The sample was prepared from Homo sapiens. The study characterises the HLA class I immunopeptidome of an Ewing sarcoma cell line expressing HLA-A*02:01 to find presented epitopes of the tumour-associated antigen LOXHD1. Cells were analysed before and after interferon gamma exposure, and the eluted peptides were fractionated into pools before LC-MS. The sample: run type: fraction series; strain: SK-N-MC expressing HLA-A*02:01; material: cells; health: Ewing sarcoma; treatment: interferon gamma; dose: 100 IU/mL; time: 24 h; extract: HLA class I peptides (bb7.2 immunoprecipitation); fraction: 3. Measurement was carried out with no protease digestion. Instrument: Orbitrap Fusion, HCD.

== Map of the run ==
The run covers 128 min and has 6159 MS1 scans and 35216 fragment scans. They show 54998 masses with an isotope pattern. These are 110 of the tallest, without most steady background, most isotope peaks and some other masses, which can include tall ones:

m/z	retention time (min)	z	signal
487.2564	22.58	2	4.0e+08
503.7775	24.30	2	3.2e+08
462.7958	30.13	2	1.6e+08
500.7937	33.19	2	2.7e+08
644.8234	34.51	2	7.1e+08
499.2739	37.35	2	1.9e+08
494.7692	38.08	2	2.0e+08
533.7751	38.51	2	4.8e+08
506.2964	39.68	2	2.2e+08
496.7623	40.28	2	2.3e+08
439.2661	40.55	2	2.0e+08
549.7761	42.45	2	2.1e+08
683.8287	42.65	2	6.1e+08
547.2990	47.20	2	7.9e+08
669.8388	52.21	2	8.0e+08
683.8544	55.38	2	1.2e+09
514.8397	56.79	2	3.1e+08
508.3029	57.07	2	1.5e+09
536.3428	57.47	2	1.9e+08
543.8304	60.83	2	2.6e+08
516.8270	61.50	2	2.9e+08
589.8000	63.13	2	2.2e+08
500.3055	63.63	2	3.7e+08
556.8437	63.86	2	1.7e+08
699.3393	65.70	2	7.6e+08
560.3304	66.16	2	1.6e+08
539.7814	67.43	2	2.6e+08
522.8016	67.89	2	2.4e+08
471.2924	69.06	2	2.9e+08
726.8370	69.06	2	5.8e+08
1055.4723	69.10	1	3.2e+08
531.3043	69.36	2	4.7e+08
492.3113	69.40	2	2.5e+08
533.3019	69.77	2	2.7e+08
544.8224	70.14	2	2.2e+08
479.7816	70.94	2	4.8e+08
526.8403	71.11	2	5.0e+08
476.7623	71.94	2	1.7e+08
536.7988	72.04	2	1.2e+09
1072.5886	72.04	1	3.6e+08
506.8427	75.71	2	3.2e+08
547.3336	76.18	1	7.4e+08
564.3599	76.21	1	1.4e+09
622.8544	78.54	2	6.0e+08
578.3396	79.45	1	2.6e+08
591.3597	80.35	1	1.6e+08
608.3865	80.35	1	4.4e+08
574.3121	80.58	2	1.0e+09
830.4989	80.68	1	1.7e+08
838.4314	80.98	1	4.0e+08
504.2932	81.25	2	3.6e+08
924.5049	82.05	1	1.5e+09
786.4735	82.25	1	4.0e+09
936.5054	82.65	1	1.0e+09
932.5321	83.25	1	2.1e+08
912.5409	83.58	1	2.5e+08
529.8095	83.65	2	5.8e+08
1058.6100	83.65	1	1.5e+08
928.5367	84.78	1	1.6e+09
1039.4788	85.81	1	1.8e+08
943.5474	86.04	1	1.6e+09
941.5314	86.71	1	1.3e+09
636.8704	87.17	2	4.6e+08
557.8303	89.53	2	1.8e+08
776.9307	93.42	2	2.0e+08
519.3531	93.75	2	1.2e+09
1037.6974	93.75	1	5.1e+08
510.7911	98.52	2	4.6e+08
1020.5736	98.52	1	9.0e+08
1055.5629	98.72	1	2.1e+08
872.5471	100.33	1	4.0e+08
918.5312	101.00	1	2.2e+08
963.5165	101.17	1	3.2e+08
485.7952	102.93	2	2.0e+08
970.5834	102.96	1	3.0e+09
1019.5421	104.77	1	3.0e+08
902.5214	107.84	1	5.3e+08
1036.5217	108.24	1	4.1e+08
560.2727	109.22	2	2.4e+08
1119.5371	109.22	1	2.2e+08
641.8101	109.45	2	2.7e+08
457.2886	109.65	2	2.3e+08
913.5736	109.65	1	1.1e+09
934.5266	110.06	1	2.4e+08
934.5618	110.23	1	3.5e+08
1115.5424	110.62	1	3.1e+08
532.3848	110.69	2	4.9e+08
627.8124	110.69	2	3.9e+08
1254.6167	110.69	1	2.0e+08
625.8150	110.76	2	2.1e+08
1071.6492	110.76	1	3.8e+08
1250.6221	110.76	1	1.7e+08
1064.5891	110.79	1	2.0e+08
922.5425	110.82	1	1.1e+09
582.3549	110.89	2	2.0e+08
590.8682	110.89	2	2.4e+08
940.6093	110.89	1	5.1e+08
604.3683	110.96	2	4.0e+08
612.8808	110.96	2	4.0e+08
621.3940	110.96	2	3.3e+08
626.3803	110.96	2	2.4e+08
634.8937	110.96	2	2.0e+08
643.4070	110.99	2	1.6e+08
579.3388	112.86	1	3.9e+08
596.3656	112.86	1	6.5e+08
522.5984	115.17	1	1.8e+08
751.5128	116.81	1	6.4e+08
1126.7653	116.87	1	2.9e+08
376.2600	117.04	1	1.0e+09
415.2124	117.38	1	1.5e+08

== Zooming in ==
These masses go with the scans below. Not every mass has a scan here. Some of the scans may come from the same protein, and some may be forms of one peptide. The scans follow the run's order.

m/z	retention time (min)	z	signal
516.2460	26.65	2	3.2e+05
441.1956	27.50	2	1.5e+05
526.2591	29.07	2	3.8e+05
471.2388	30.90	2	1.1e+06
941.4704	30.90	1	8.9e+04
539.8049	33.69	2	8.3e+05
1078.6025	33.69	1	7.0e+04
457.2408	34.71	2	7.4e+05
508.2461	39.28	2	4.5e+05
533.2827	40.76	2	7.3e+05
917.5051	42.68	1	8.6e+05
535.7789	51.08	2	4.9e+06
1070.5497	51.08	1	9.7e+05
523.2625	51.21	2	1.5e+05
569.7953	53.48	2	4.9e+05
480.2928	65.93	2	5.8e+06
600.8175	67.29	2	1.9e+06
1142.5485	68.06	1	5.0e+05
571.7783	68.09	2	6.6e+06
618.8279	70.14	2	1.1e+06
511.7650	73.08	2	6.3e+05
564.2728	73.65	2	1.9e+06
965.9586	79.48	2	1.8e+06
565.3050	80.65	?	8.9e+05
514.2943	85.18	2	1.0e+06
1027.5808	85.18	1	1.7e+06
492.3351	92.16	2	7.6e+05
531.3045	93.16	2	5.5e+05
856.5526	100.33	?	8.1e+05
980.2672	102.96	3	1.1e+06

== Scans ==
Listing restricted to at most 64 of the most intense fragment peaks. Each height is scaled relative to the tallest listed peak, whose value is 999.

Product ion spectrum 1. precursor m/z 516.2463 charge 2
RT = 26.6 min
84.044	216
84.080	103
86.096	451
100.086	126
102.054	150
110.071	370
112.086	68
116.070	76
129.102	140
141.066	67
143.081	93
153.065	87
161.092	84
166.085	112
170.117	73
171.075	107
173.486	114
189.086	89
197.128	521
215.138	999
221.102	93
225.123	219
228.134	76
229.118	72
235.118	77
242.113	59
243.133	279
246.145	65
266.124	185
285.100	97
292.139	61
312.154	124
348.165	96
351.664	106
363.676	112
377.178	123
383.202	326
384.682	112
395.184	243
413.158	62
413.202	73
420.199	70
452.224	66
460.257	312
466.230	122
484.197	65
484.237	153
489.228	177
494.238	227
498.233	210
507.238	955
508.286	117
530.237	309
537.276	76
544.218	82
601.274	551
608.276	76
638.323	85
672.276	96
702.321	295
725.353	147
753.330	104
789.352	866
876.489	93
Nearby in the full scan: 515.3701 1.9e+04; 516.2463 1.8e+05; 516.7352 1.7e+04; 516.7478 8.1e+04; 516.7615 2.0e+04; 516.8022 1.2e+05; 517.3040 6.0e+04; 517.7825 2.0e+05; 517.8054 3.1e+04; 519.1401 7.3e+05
Explained peaks:
y2: 246.145
y3: 383.202
y4: 530.237
y5: 601.274
y6: 702.321
y6++: 351.664
y7: 789.352
y7++: 395.184
b2: 243.133
y2-H2O: 228.134
y2-NH3: 229.118
y5-CH4SO: 537.276
y6-CH4SO: 638.323
y7-CH4SO: 725.353
b2-H2O: 225.123
b3-H2O: 312.154
b4-H2O: 413.202
b5-H2O: 484.237
a1: 102.054
a2: 215.138
precursor-H2O++: 507.238
internal ST-CO: 161.092
internal ST-H2O: 171.075
internal ST: 189.086
internal HQ: 266.124
internal M(+15.99)H: 285.100
internal M(+15.99)HQ: 413.158
internal AM(+15.99)HQ: 484.197
immonium E-H2O: 84.044
immonium L/I: 86.096
immonium H: 110.071
Leading candidate: ELSTAM(+15.99)HQV (confident)
Source protein: Lysine-specific demethylase hairless (HR, O43593)

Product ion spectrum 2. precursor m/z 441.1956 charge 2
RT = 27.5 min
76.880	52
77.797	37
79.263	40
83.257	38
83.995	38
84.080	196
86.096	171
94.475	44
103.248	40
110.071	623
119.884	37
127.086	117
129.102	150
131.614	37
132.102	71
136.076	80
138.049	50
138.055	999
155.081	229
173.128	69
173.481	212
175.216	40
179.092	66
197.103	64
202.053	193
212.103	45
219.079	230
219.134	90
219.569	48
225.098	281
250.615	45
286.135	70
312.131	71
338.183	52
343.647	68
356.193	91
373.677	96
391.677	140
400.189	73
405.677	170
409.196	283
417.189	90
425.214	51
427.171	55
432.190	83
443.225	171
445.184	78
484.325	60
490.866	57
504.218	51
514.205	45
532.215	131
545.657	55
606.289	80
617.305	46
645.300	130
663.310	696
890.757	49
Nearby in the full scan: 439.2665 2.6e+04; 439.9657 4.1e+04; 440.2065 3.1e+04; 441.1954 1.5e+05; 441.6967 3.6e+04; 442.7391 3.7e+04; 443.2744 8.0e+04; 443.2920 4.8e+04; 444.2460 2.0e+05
Explained peaks:
y1: 132.102
y2: 219.134
y3: 356.193
y4: 443.225
y5: 606.289
y6: 663.310
y7++: 405.677
b2: 219.079
y3-H2O: 338.183
y4-H2O: 425.214
y6-H2O: 645.300
y7-CH4SO++: 373.677
b2-CH4SO: 155.081
b3-CH4SO: 212.103
precursor-CH4SO++: 409.196
precursor-H2O++: 432.190
internal SHS: 312.131
internal GYSH: 445.184
immonium L/I: 86.096
immonium H: 110.071
immonium Y: 136.076
Leading candidate: AM(+15.99)GYSHSL (confident)
Source protein: Protein RCC2 (RCC2, Q9P258)

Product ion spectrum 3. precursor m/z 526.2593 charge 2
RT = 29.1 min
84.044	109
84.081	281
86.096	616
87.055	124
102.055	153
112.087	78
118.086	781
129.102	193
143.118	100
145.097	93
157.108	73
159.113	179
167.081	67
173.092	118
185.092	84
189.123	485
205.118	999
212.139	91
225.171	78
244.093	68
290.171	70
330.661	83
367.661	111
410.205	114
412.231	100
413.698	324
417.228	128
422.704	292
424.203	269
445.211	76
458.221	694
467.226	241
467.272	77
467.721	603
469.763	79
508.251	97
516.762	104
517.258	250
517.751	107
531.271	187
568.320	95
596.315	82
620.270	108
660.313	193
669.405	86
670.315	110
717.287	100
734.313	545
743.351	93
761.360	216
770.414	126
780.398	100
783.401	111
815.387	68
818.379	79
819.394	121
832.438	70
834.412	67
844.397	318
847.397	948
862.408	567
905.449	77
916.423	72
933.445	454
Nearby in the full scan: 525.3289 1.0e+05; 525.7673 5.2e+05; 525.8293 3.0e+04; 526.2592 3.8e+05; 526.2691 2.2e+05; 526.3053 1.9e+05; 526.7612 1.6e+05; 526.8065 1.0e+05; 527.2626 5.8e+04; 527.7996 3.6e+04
Explained peaks:
y1: 118.086
y2: 205.118
b5: 620.270
b6: 734.313
b6++: 367.661
b7: 847.397
b7++: 424.203
b8++: 467.721
b2-CH4SO: 212.139
b6-CH4SO: 670.315
b6-NH3: 717.287
b7-CH4SO: 783.401
b8-H2O: 916.423
precursor-H2O++: 517.258
internal EN: 244.093
immonium E-H2O: 84.044
immonium K-NH3: 84.081
immonium L/I: 86.096
immonium N: 87.055
immonium E: 102.055
Leading candidate: KM(+15.99)SQENISV (confident)
Source protein: Zinc finger ZZ-type and EF-hand domain-containing protein 1 (ZZEF1, O43149)
Likely interfering peptide: RLM(+15.99)NETTAV [z=2] - y2 189.123, y3 290.171, b3 417.228, b4 531.271, b5 660.313, b6 761.360, b7 862.408, b8 933.445

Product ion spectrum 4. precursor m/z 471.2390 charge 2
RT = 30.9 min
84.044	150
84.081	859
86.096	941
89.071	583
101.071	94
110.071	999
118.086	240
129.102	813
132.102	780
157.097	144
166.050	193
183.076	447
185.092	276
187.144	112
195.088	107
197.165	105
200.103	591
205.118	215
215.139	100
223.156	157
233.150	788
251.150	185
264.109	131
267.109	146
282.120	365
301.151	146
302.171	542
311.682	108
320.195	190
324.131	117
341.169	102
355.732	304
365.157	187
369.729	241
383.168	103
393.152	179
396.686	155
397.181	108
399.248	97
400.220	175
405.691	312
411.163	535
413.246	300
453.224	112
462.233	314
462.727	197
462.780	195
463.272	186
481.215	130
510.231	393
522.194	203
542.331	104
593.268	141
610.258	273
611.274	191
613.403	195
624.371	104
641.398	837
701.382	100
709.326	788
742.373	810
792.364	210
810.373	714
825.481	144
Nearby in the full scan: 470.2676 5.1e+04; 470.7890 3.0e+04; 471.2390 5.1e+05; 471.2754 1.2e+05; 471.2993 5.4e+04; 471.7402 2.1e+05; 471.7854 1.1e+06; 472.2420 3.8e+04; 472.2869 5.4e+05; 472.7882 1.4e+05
Explained peaks:
y1: 132.102
y2: 233.150
y7: 742.373
b2: 200.103
b5: 481.215
b6: 610.258
b7: 709.326
b8: 810.373
b8++: 405.691
y2-H2O: 215.139
b2-NH3: 183.076
b8-H2O: 792.364
b8-H2O++: 396.686
b8-NH3++: 397.181
precursor-H2O++: 462.233
precursor-NH3++: 462.727
internal GH: 195.088
internal SGH-H2O: 264.109
internal HE: 267.109
internal SGH: 282.120
internal GHE: 324.131
internal SGHE: 411.163
immonium E-H2O: 84.044
immonium L/I: 86.096
immonium Q: 101.071
immonium H: 110.071
Leading candidate: AQSGHEVTL (confident)
Source protein: Epidermal growth factor receptor substrate 15-like 1 (EPS15L1, Q9UBC2)
Likely interfering peptide: KIKGDVPSV [z=2] - y1 118.086, y2 205.118, y3 302.171, b5 542.331, b6 641.398, y7 701.382, b8 825.481

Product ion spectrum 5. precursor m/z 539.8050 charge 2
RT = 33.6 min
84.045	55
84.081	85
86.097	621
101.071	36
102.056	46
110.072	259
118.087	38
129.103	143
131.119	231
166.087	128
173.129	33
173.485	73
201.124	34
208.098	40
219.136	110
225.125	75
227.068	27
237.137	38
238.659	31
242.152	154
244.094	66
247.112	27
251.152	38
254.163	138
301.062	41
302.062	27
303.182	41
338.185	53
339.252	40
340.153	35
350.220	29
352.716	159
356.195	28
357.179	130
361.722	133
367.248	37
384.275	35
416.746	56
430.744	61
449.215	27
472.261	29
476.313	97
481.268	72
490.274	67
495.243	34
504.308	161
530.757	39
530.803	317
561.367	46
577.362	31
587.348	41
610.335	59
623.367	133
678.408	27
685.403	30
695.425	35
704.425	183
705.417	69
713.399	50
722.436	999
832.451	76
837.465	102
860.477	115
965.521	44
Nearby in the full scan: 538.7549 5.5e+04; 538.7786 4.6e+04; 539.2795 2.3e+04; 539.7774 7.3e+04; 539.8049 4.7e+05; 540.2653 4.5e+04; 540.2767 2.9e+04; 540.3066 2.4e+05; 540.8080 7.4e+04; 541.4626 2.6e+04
Explained peaks:
y1: 118.087
y2: 219.136
y3: 356.195
y6: 722.436
y6++: 361.722
y7: 837.465
y8: 965.521
b2: 242.152
b3: 357.179
b5: 610.335
b7: 860.477
b7++: 430.744
b8++: 481.268
y2-H2O: 201.124
y3-H2O: 338.185
y6-H2O: 704.425
y6-H2O++: 352.716
b2-NH3: 225.125
b3-NH3: 340.153
b8-H2O++: 472.261
precursor-H2O++: 530.803
internal QD: 244.094
internal IH: 251.152
internal PR: 254.163
internal PRI: 367.248
internal PRIH: 504.308
immonium Q-NH3: 84.045
immonium L/I: 86.097
immonium Q: 101.071
immonium H: 110.072
Leading candidate: LQDPRIHTV (confident)
Source protein: Intermembrane lipid transfer protein VPS13D (VPS13D, Q5THJ4)

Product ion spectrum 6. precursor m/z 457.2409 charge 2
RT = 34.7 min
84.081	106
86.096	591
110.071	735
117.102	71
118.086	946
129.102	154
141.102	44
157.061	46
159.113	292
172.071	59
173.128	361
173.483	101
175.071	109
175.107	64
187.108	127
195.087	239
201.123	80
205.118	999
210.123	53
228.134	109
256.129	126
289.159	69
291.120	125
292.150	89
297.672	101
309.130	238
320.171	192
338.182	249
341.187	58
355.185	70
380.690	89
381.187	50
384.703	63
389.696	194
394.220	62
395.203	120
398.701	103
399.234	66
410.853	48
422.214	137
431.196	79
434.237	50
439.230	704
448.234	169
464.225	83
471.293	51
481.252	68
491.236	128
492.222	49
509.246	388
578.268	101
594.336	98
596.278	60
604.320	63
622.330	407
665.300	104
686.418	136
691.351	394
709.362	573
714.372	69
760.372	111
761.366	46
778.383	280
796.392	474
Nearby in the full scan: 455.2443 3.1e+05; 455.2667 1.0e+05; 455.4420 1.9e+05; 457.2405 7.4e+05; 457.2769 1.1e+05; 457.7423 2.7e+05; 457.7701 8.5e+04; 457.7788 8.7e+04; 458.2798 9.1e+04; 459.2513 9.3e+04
Explained peaks:
y1: 118.086
y2: 205.118
y3: 292.150
b2: 201.123
b3: 338.182
b4: 395.203
b5: 509.246
b6: 622.330
b7: 709.362
b7++: 355.185
b8: 796.392
b8++: 398.701
y2-H2O: 187.108
b3-H2O: 320.171
b5-H2O: 491.236
b5-NH3: 492.222
b6-H2O: 604.320
b7-H2O: 691.351
b8-H2O: 778.383
b8-H2O++: 389.696
a2: 173.128
a5: 481.252
a6: 594.336
precursor-H2O++: 448.234
internal SS-H2O: 157.061
internal GN: 172.071
internal SS: 175.071
internal HG: 195.087
internal NL: 228.134
internal HGN: 309.130
internal IHGN: 422.214
immonium L/I: 86.096
immonium H: 110.071
Leading candidate: SIHGNLSSV (confident)
Source protein: Intermembrane lipid transfer protein VPS13D (VPS13D, Q5THJ4)

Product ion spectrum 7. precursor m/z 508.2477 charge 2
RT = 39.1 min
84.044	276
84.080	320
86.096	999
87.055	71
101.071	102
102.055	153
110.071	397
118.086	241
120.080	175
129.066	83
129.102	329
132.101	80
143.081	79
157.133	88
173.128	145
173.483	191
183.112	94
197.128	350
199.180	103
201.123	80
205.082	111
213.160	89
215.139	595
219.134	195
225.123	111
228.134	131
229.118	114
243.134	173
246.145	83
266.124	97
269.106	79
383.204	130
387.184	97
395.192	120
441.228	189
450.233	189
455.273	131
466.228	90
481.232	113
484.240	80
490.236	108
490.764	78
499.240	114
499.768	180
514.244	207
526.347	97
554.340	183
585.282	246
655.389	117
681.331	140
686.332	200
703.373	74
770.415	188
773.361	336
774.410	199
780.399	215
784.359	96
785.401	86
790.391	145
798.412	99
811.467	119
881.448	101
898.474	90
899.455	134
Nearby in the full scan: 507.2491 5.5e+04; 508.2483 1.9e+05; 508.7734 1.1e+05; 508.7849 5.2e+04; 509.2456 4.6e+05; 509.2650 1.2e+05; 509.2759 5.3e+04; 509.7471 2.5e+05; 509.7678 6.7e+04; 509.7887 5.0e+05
Against scan 1, the neutral mass is about 16.00 Da lighter. The peaks in common include that scan's b2, y2 and y3. Moved by the same mass, divided by the ion's charge: scan 1's y4 to 514.244, y5 to 585.282, y6 to 686.332, y7 to 773.361, y7++ to 387.184.
Explained peaks:
y1: 118.086
y2: 246.145
y3: 383.204
y4: 514.244
y5: 585.282
y6: 686.332
y7: 773.361
y7++: 387.184
b2: 243.134
y2-H2O: 228.134
y2-NH3: 229.118
b2-H2O: 225.123
b5-H2O: 484.240
a1: 102.055
a2: 215.139
precursor-H2O++: 499.240
immonium E-H2O: 84.044
immonium L/I: 86.096
immonium Q: 101.071
immonium H: 110.071
Leading candidate: ELSTAMHQV (confident)
Source protein: Lysine-specific demethylase hairless (HR, O43593)

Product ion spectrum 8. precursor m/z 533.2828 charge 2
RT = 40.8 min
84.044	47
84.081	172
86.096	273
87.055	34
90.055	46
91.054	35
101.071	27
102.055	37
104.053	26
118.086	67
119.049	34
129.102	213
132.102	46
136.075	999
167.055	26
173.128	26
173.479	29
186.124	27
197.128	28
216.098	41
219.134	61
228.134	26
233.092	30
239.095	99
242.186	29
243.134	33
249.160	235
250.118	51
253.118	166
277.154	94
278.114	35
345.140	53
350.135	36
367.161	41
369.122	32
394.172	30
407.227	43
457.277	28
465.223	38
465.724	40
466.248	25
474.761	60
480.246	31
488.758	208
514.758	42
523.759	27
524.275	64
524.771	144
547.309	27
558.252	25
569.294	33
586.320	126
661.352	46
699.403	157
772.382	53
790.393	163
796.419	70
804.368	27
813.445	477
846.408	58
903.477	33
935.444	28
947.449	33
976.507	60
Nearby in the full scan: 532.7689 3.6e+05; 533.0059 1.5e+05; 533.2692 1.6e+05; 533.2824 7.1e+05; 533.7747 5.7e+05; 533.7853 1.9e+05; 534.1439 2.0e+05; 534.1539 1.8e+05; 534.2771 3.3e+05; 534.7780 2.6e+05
Explained peaks:
y1: 90.055
y2: 253.118
y3: 367.161
y4: 480.246
b2: 242.186
b4: 457.277
b5: 586.320
b6: 699.403
b7: 813.445
b7++: 407.227
b8: 976.507
b8++: 488.758
y3-NH3: 350.135
b5-NH3: 569.294
b7-NH3: 796.419
precursor-H2O++: 524.275
precursor-NH3++: 524.771
internal SQ: 216.098
internal IN: 228.134
internal EI: 243.134
internal NY-CO: 250.118
internal NY: 278.114
internal SQE: 345.140
immonium E-H2O: 84.044
immonium K-NH3: 84.081
immonium L/I: 86.096
immonium N: 87.055
immonium Q: 101.071
immonium E: 102.055
immonium Y: 136.075
Leading candidate: KLSQEINYA (confident)
Source protein: Intermembrane lipid transfer protein VPS13D (VPS13D, Q5THJ4)
Likely interfering peptide: YLENGKETL [z=2] - y1 132.102, b2 277.154, y5 547.309, y6 661.352, y7 790.393, y8 903.477, b8 935.444

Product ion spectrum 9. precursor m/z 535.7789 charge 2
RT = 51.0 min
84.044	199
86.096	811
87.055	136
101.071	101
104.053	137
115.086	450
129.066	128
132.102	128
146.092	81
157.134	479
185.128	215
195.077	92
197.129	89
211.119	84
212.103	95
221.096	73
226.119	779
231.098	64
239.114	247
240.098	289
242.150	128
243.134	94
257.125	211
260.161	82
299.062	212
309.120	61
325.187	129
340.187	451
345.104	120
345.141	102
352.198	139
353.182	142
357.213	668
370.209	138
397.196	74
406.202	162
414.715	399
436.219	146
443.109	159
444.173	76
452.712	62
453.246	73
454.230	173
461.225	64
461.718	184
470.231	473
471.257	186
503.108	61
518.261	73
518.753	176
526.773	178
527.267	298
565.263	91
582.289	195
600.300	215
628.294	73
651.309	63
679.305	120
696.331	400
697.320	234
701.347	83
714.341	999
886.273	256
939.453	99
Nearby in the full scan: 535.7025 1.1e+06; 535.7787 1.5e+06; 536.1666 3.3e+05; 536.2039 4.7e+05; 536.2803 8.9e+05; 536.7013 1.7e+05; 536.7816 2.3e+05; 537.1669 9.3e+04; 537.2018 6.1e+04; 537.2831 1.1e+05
Explained peaks:
y1: 132.102
y2: 260.161
y3: 357.213
y6: 701.347
b2: 257.125
b3: 370.209
b4: 471.257
b5: 600.300
b6: 714.341
b8: 939.453
y2-H2O: 242.150
y2-NH3: 243.134
y3-NH3: 340.187
b2-H2O: 239.114
b2-NH3: 240.098
b3-H2O: 352.198
b3-NH3: 353.182
b4-H2O: 453.246
b4-NH3: 454.230
b5-H2O: 582.289
b6-H2O: 696.331
b6-NH3: 697.320
a1: 101.071
precursor-H2O++: 526.773
precursor-NH3++: 527.267
internal NP: 212.103
internal PQ: 226.119
internal TE: 231.098
internal TEN: 345.141
immonium E-H2O: 84.044
immonium L/I: 86.096
immonium N: 87.055
Leading candidate: QQITENPQL (confident)
Source protein: Ubiquilin-1 (UBQLN1, Q9UMX0) (or a close relative)

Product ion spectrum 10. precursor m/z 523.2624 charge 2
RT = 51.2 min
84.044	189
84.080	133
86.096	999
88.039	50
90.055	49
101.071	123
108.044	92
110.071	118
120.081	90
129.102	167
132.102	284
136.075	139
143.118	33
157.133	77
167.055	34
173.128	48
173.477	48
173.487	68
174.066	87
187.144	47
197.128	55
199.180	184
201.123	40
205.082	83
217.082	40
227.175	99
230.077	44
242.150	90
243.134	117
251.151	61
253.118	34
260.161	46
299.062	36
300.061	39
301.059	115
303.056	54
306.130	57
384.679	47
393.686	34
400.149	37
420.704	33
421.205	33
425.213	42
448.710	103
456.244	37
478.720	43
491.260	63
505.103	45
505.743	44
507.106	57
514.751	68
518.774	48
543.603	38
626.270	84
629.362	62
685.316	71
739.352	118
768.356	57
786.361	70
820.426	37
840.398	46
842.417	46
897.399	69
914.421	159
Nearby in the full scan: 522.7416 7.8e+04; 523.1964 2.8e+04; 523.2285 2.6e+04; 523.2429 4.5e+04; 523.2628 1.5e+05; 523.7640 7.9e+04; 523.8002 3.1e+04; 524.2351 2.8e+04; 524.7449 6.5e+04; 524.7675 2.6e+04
Explained peaks:
y1: 132.102
y2: 260.161
b2: 227.175
b4: 456.244
b6: 685.316
b7: 786.361
b8: 914.421
y2-H2O: 242.150
y2-NH3: 243.134
b7-H2O: 768.356
b8-NH3: 897.399
a2: 199.180
precursor-NH3++: 514.751
immonium Q-NH3: 84.044
immonium L/I: 86.096
immonium D: 88.039
immonium Q: 101.071
Leading candidate: IIDNNDTQL (probable)
Source protein: C-Maf-inducing protein (CMIP, Q8IY22)

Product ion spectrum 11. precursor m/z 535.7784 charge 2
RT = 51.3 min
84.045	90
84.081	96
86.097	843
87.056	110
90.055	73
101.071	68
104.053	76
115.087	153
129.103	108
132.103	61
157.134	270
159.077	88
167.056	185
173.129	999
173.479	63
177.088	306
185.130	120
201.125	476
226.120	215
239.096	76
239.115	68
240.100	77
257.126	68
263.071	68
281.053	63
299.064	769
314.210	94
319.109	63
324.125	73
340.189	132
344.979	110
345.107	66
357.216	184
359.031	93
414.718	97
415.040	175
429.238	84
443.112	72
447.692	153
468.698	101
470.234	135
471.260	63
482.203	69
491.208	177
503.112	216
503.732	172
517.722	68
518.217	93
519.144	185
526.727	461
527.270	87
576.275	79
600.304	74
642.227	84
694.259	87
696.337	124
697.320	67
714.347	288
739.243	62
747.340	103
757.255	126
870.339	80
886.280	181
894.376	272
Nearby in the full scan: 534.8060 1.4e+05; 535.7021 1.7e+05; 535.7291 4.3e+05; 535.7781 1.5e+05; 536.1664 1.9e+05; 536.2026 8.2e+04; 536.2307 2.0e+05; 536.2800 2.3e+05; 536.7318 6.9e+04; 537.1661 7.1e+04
Same precursor as scan 9 and at about the same time. The peaks in common include scan 9's b2, b4, b5, b6, y1 and y3.
Explained peaks:
y1: 132.103
y3: 357.216
b2: 257.126
b4: 471.260
b5: 600.304
b6: 714.347
y3-NH3: 340.189
b2-H2O: 239.115
b2-NH3: 240.100
b6-H2O: 696.337
b6-NH3: 697.320
a1: 101.071
precursor-NH3++: 527.270
immonium E-H2O: 84.045
immonium L/I: 86.097
immonium N: 87.056
Leading candidate: QQITENPQL (confident)
Source protein: Ubiquilin-1 (UBQLN1, Q9UMX0) (or a close relative)

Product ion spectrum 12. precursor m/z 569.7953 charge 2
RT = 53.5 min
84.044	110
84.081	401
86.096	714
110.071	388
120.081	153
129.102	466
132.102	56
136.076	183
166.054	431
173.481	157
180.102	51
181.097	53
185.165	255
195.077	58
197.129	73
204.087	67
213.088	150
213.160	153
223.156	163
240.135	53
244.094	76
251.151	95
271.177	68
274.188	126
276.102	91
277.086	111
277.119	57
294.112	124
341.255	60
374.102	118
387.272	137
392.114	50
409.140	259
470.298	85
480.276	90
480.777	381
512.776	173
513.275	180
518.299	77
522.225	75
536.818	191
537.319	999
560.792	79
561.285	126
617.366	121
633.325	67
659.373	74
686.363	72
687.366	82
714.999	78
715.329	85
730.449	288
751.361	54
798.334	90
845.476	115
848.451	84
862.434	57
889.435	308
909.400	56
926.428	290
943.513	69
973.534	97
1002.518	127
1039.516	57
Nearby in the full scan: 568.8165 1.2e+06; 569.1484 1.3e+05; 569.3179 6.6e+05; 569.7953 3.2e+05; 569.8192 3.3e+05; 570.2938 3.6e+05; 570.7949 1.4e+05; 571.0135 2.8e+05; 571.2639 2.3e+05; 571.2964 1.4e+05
Explained peaks:
y1: 166.054
y2: 294.112
y3: 409.140
y4: 522.225
y6: 798.334
y7: 926.428
y8: 1039.516
b2: 213.160
b3: 341.255
b4: 470.298
b5: 617.366
b6: 730.449
b7: 845.476
b8: 973.534
y2-H2O: 276.102
y2-NH3: 277.086
y3-NH3: 392.114
y7-CH4SO: 862.434
y7-NH3: 909.400
a2: 185.165
precursor-H2O++: 560.792
precursor-NH3++: 561.285
internal LKEF: 518.299
immonium E-H2O: 84.044
immonium K-NH3: 84.081
immonium L/I: 86.096
immonium F: 120.081
Leading candidate: VLKEFIDQM(+15.99) (confident)
Source protein: Lipase member H (LIPH, Q8WWY8)

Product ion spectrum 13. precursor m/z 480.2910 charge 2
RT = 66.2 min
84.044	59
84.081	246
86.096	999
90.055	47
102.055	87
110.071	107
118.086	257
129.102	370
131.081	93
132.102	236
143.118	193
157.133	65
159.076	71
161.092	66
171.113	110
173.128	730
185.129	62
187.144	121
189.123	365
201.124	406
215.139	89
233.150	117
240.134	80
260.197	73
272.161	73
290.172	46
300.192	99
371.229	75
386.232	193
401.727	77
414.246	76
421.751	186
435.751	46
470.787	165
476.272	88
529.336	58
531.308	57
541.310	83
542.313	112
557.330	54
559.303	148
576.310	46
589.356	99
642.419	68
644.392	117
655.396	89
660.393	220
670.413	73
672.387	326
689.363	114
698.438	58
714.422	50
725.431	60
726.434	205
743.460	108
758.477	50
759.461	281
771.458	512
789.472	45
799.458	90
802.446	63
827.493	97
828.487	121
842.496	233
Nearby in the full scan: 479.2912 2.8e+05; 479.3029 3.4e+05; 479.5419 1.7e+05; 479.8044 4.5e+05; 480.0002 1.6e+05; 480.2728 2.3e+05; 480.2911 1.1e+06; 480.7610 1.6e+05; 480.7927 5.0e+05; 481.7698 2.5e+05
Explained peaks:
y1: 132.102
y2: 189.123
y3: 290.172
y5: 476.272
y6: 589.356
y7: 660.393
y8: 759.461
b2: 201.124
b3: 300.192
b4: 371.229
b7: 670.413
b8: 771.458
b9: 828.487
y2-H2O: 171.113
y3-H2O: 272.161
a2: 173.128
a7: 642.419
internal TG-CO: 131.081
internal AL-CO: 157.133
internal TG: 159.076
internal AL: 185.129
immonium L/I: 86.096
Leading candidate: TVVALSVTGI (probable)
Source protein: WD repeat-containing protein 7 (WDR7, Q9Y4E6)

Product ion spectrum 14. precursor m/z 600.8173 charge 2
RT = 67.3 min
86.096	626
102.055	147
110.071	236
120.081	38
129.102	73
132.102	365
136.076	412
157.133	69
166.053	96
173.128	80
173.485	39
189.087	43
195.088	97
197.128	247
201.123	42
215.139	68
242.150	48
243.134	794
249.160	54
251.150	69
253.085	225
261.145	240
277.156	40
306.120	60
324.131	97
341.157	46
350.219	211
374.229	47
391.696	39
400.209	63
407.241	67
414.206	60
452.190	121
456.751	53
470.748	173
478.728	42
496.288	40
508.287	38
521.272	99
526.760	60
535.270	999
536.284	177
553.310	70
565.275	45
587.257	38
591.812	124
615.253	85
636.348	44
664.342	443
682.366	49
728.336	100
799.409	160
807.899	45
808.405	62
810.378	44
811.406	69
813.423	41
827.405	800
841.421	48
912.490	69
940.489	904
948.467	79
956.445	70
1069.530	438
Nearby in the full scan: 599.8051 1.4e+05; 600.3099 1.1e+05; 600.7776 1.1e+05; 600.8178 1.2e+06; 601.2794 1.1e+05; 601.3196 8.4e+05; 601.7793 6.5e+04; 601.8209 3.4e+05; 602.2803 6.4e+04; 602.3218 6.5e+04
Explained peaks:
y1: 132.102
y2: 261.145
y3: 374.229
b3: 350.219
b4: 407.241
b5: 536.284
b6: 664.342
b7: 827.405
b7++: 414.206
b8: 940.489
b8++: 470.748
b9: 1069.530
b9++: 535.270
y2-H2O: 243.134
b7-NH3: 810.378
b9-NH3++: 526.760
a5: 508.287
a6: 636.348
a7: 799.409
a8: 912.490
precursor-H2O++: 591.812
internal HG: 195.088
internal YL-CO: 249.160
internal LH: 251.150
internal YL: 277.156
internal HGE-H2O: 306.120
internal HGE: 324.131
internal HGEQ: 452.190
immonium L/I: 86.096
immonium E: 102.055
immonium H: 110.071
immonium Y: 136.076
Leading candidate: VLHGEQYLEL (confident)
Source protein: Peroxisomal multifunctional enzyme type 2 (HSD17B4, P51659)

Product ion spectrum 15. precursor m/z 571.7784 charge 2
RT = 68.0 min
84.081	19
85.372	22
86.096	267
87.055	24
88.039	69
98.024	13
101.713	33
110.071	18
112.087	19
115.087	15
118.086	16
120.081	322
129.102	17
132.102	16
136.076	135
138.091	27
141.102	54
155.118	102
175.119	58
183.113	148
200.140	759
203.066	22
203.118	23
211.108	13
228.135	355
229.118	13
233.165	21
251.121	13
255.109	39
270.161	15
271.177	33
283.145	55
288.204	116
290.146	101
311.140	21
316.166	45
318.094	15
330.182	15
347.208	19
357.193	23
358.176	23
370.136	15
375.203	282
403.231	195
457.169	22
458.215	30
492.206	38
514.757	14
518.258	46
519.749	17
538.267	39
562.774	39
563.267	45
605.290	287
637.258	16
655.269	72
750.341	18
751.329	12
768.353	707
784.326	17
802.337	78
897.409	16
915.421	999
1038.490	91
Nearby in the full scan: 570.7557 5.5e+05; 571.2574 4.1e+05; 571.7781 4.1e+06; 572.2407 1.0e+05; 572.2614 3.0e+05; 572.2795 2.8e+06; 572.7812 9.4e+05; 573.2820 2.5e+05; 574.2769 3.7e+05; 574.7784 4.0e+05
Explained peaks:
y1: 132.102
y2: 288.204
y3: 403.231
y4: 518.258
y5: 605.290
y6: 768.353
y7: 915.421
y7++: 458.215
y8++: 514.757
b2: 228.135
b3: 375.203
b4: 538.267
y2-NH3: 271.177
y4-NH3++: 251.121
y6-H2O: 750.341
y6-NH3: 751.329
y7-H2O: 897.409
b2-NH3: 211.108
b3-H2O: 357.193
b3-NH3: 358.176
a1: 87.055
a2: 200.140
a3: 347.208
precursor-H2O++: 562.774
precursor-NH3++: 563.267
internal SD: 203.066
internal FY-CO: 283.145
internal FY: 311.140
internal SDD: 318.094
immonium L/I: 86.096
immonium D: 88.039
immonium R-NH3: 112.087
immonium F: 120.081
immonium Y: 136.076
Leading candidate: NLFYSDDRL (confident)
Source protein: Ornithine decarboxylase antizyme 1 (OAZ1, P54368)

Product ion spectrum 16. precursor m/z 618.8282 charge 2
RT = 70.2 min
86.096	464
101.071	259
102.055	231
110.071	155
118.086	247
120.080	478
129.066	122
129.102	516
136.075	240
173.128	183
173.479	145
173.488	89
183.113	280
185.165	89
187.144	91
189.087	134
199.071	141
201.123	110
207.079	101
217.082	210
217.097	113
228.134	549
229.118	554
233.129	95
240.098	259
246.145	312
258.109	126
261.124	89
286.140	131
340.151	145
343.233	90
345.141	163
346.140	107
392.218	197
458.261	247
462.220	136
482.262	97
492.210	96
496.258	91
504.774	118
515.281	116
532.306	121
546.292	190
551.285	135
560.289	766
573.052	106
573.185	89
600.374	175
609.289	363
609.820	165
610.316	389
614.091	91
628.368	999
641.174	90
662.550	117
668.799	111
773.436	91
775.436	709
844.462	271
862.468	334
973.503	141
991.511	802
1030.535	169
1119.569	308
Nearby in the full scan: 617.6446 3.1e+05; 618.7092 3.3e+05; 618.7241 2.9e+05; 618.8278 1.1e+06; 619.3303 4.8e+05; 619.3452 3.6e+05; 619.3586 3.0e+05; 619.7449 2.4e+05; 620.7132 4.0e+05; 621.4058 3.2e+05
Explained peaks:
y1: 118.086
y2: 246.145
y4: 462.220
y5: 609.289
b3: 343.233
b4: 458.261
b5: 515.281
b6: 628.368
b7: 775.436
b8: 862.468
b9: 991.511
b9++: 496.258
b10: 1119.569
b10++: 560.289
y2-H2O: 228.134
y2-NH3: 229.118
b8-H2O: 844.462
b9-H2O: 973.503
b10-H2O++: 551.285
a6: 600.374
precursor-H2O++: 609.820
precursor-NH3++: 610.316
internal SE-CO: 189.087
internal SE-H2O: 199.071
internal SE: 217.082
internal EQ-H2O: 240.098
internal EQ: 258.109
internal LDG: 286.140
internal SEQ: 345.141
internal FSEQ: 492.210
immonium L/I: 86.096
immonium Q: 101.071
immonium E: 102.055
immonium F: 120.080
Leading candidate: KTLDGIFSEQV (confident)
Source protein: Protein RCC2 (RCC2, Q9P258)

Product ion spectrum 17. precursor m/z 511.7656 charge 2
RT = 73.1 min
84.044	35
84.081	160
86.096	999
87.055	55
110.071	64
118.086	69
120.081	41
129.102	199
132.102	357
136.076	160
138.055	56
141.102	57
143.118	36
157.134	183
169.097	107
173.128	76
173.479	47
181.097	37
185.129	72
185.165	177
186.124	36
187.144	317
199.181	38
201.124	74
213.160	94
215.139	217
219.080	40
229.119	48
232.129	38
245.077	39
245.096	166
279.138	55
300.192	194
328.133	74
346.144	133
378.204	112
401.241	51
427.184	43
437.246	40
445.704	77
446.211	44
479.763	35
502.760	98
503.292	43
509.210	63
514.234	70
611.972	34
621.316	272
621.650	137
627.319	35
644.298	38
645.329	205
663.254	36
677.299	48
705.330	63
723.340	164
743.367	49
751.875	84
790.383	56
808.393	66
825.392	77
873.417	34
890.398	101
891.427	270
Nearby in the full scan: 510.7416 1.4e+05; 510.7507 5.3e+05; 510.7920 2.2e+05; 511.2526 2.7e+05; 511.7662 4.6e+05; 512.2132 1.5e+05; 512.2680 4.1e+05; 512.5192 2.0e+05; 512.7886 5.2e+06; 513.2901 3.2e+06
Explained peaks:
y1: 132.102
y3: 300.192
y4: 401.241
y6: 645.329
y7: 808.393
b2: 215.139
b3: 378.204
b6: 723.340
b8: 891.427
y2-H2O: 185.129
y6-H2O: 627.319
y7-H2O: 790.383
b6-H2O: 705.330
b8-H2O: 873.417
a2: 187.144
precursor-H2O++: 502.760
internal PA-CO: 141.102
internal PA: 169.097
internal PM(+15.99): 245.096
internal PM(+15.99)T-H2O: 328.133
internal PM(+15.99)T: 346.144
internal YPM(+15.99)T: 509.210
internal PM(+15.99)TPA: 514.234
immonium L/I: 86.096
immonium Y: 136.076
Leading candidate: TLYPM(+15.99)TPAI (confident)
Source protein: DDB1- and CUL4-associated factor 1 (DCAF1, Q9Y4B6)

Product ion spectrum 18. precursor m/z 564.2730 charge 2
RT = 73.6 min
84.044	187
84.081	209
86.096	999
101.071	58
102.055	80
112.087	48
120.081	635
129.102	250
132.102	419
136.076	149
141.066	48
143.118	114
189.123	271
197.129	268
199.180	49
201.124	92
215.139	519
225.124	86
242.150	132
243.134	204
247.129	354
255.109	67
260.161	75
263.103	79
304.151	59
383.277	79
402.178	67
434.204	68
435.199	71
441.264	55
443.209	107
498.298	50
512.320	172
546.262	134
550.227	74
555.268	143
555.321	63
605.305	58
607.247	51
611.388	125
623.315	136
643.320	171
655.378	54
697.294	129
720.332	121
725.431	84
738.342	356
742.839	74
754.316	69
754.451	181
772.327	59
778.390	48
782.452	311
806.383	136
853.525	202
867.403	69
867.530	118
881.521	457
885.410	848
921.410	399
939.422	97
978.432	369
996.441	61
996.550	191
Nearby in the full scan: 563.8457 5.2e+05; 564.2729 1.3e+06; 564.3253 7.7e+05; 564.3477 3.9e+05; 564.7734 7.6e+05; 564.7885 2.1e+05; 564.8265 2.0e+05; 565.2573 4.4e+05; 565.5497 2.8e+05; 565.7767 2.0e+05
Explained peaks:
y1: 132.102
y2: 189.123
y3: 304.151
y5: 623.315
y6: 738.342
y7: 885.410
y7++: 443.209
b2: 243.134
b7: 939.422
b8: 996.441
y5-H2O: 605.305
y6-H2O: 720.332
y7-H2O: 867.403
y7-H2O++: 434.204
b2-H2O: 225.124
b5-H2O: 643.320
b6-H2O: 806.383
b7-H2O: 921.410
b8-H2O: 978.432
a1: 102.055
a2: 215.139
precursor-H2O++: 555.268
internal FD: 263.103
internal DRY: 435.199
internal DRYD: 550.227
immonium E-H2O: 84.044
immonium L/I: 86.096
immonium R-NH3: 112.087
immonium F: 120.081
immonium Y: 136.076
Leading candidate: ELFDRYDGL (confident)
Source protein: DDB1- and CUL4-associated factor 1 (DCAF1, Q9Y4B6)
Likely interfering peptide: RLIEVNGVDL [z=2] - y2 247.129, b3 383.277, b4 512.320, b5 611.388, b6 725.431, b7 782.452, b8 881.521, b9 996.550

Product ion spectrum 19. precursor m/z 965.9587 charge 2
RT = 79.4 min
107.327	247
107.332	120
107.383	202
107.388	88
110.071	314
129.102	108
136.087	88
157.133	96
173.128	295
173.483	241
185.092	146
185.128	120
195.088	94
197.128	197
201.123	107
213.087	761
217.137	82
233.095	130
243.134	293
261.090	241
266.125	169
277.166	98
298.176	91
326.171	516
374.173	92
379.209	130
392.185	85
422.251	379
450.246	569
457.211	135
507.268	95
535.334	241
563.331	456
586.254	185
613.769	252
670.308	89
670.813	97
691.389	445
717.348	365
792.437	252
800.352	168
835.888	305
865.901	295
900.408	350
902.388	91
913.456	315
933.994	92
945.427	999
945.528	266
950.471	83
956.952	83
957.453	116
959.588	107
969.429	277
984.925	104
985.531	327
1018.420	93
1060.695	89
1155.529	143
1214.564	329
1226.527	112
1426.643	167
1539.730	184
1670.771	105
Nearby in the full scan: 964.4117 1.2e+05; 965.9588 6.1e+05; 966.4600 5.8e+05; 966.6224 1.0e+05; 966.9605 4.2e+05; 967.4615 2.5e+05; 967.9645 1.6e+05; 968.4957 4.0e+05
Explained peaks: none
Leading candidate: no reliable match

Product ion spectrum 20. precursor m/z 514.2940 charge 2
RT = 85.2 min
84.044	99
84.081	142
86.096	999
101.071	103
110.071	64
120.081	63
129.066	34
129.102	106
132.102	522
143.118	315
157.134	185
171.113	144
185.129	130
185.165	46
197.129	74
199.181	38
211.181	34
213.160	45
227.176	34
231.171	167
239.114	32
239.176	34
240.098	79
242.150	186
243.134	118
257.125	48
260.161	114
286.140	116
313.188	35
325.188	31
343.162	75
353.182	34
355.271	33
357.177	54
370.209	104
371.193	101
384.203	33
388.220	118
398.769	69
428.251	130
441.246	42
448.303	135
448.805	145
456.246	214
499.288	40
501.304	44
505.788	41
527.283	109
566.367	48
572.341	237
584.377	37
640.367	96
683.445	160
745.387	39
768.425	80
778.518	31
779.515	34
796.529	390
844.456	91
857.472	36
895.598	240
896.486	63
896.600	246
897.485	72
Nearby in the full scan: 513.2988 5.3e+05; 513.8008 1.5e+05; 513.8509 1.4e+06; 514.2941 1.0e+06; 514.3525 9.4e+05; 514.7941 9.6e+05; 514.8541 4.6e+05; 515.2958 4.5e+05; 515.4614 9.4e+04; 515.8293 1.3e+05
Explained peaks:
y1: 132.102
y2: 260.161
y3: 388.220
y4: 501.304
y5: 572.341
y8: 857.472
b2: 171.113
b3: 286.140
b4: 343.162
b5: 456.246
b6: 527.283
b7: 640.367
b8: 768.425
b9: 896.486
y2-H2O: 242.150
y2-NH3: 243.134
y3-H2O: 370.209
y3-NH3: 371.193
a2: 143.118
a5: 428.251
a6: 499.288
internal IA-CO: 157.134
internal IA: 185.129
internal QQ: 257.125
internal AIQ: 313.188
internal DGIA: 357.177
internal AIQQ: 441.246
immonium Q-NH3: 84.044
immonium L/I: 86.096
immonium Q: 101.071
Leading candidate: GLDGIAIQQI (confident)
Source protein: Probable E3 ubiquitin-protein ligase HERC1 (HERC1, Q15751)
Likely interfering peptide: KLLQTVLVL [z=2] - y2 231.171, b3 355.271, b5 584.377, b6 683.445, b7 796.529, b8 895.598

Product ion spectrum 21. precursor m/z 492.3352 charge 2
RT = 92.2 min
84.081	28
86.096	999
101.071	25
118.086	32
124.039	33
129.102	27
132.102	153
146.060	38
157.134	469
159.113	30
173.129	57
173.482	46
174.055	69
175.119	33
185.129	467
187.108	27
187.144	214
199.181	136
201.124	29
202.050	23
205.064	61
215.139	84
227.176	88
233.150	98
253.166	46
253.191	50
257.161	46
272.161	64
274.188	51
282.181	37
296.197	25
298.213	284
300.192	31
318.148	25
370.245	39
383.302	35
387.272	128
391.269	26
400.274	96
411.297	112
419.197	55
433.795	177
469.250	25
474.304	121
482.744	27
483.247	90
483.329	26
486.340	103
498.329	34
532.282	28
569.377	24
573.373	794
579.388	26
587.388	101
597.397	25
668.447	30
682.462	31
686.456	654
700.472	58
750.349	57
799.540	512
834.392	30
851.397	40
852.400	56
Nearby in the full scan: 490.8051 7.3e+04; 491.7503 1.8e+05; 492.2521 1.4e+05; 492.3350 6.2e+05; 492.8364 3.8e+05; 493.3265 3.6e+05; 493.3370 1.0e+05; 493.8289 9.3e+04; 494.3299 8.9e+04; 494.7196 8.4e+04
Explained peaks:
y1: 118.086
y2: 274.188
y3: 387.272
y4: 486.340
y5: 573.373
y6: 686.456
y7: 799.540
y7++: 400.274
b2: 185.129
b3: 298.213
b4: 411.297
b5: 498.329
b6: 597.397
b8++: 433.795
y2-NH3: 257.161
y3-NH3: 370.245
y6-H2O: 668.447
y7-H2O++: 391.269
b6-H2O: 579.388
a2: 157.134
a4: 383.302
precursor-H2O++: 483.329
internal SV-CO: 159.113
internal LS-CO: 173.129
internal SV: 187.108
internal LL-CO: 199.181
internal LS: 201.124
internal LL: 227.176
internal LSV-H2O: 282.181
internal LSV: 300.192
immonium L/I: 86.096
Leading candidate: ALLLSVLRV (confident)
Source protein: Transmembrane protein 35B (TMEM35B, Q8NCS4)

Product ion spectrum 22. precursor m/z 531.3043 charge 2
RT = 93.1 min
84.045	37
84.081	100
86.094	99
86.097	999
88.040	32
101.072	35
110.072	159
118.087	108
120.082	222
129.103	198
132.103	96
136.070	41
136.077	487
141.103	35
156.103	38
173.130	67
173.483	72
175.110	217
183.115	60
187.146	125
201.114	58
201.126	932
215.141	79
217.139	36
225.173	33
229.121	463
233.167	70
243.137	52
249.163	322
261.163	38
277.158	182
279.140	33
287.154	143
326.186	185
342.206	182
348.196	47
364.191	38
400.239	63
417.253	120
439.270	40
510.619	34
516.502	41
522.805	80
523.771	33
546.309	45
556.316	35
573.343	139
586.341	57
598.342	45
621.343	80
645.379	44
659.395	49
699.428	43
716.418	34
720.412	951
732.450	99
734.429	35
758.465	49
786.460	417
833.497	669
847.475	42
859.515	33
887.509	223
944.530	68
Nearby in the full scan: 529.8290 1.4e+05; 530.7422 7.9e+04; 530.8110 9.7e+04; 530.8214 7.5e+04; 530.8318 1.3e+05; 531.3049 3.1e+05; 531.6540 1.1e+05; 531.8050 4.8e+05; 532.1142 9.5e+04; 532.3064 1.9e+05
Explained peaks:
y1: 118.087
y2: 175.110
y5: 573.343
y6: 720.412
y7: 833.497
y7++: 417.253
b2: 229.121
b3: 342.206
b5: 645.379
b6: 758.465
b7: 887.509
b8: 944.530
y5-NH3: 556.316
a1: 88.040
a2: 201.126
a7: 859.515
internal LE-CO: 215.141
internal IF-CO: 233.167
internal LE: 243.137
internal IF: 261.163
internal FRLE: 546.309
immonium E-H2O: 84.045
immonium L/I: 86.097
immonium F: 120.082
Leading candidate: DLIFRLEGV (confident)
Source protein: Eukaryotic elongation factor 2 kinase (EEF2K, O00418)
Likely interfering peptide: YLSLFIHGL [z=2] - y1 132.103, b2 277.158, y3 326.186, b3 364.191, y4 439.270, y5 586.341, y6 699.428, y7 786.460

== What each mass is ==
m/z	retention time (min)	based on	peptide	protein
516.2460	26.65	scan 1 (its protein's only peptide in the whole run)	ELSTAM(+15.99)HQV	HR (rests on one peptide)
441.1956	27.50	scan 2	AM(+15.99)GYSHSL	RCC2
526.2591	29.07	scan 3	KM(+15.99)SQENISV	ZZEF1
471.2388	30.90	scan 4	AQSGHEVTL	EPS15L1
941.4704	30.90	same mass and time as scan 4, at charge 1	AQSGHEVTL	EPS15L1
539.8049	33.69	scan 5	LQDPRIHTV	VPS13D
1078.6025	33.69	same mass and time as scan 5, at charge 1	LQDPRIHTV	VPS13D
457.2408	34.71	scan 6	SIHGNLSSV	VPS13D
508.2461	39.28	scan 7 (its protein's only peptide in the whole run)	ELSTAMHQV	HR (rests on one peptide)
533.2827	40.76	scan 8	KLSQEINYA	VPS13D
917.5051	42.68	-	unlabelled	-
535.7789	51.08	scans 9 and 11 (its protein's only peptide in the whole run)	QQITENPQL	UBQLN1 (or a close relative) (rests on one peptide)
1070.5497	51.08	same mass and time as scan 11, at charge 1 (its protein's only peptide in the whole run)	QQITENPQL	UBQLN1 (or a close relative) (rests on one peptide)
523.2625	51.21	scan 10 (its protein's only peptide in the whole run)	IIDNNDTQL	CMIP (rests on one peptide)
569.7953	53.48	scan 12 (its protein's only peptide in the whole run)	VLKEFIDQM(+15.99)	LIPH (rests on one peptide)
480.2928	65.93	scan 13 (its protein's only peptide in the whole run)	TVVALSVTGI	WDR7 (rests on one peptide)
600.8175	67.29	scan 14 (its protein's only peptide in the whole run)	VLHGEQYLEL	HSD17B4 (rests on one peptide)
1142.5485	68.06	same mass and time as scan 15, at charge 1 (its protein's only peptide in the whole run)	NLFYSDDRL	OAZ1 (rests on one peptide)
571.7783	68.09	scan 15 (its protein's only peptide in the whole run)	NLFYSDDRL	OAZ1 (rests on one peptide)
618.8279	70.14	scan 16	KTLDGIFSEQV	RCC2
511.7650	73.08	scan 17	TLYPM(+15.99)TPAI	DCAF1
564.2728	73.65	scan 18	ELFDRYDGL	DCAF1
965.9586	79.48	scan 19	unlabelled	-
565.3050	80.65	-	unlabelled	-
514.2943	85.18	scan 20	GLDGIAIQQI	HERC1
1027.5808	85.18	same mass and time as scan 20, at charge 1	GLDGIAIQQI	HERC1
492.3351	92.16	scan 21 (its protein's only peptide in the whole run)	ALLLSVLRV	TMEM35B (rests on one peptide)
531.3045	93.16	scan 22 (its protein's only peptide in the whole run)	DLIFRLEGV	EEF2K (rests on one peptide)
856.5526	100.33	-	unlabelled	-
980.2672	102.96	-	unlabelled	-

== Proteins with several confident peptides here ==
- Scans 2 and 16: 2 peptides of Protein RCC2 (RCC2, Q9P258). These scans cover residues 479-497 of its 522 residues.
- Scans 5, 6 and 8: 3 peptides of Intermembrane lipid transfer protein VPS13D (VPS13D, Q5THJ4). These scans cover residues 2227-2235, 2268-2276 and 4356-4364 of its 4388 residues.
- Scans 17 and 18: 2 peptides of DDB1- and CUL4-associated factor 1 (DCAF1, Q9Y4B6). These scans cover residues 317-325 and 475-483 of its 1507 residues.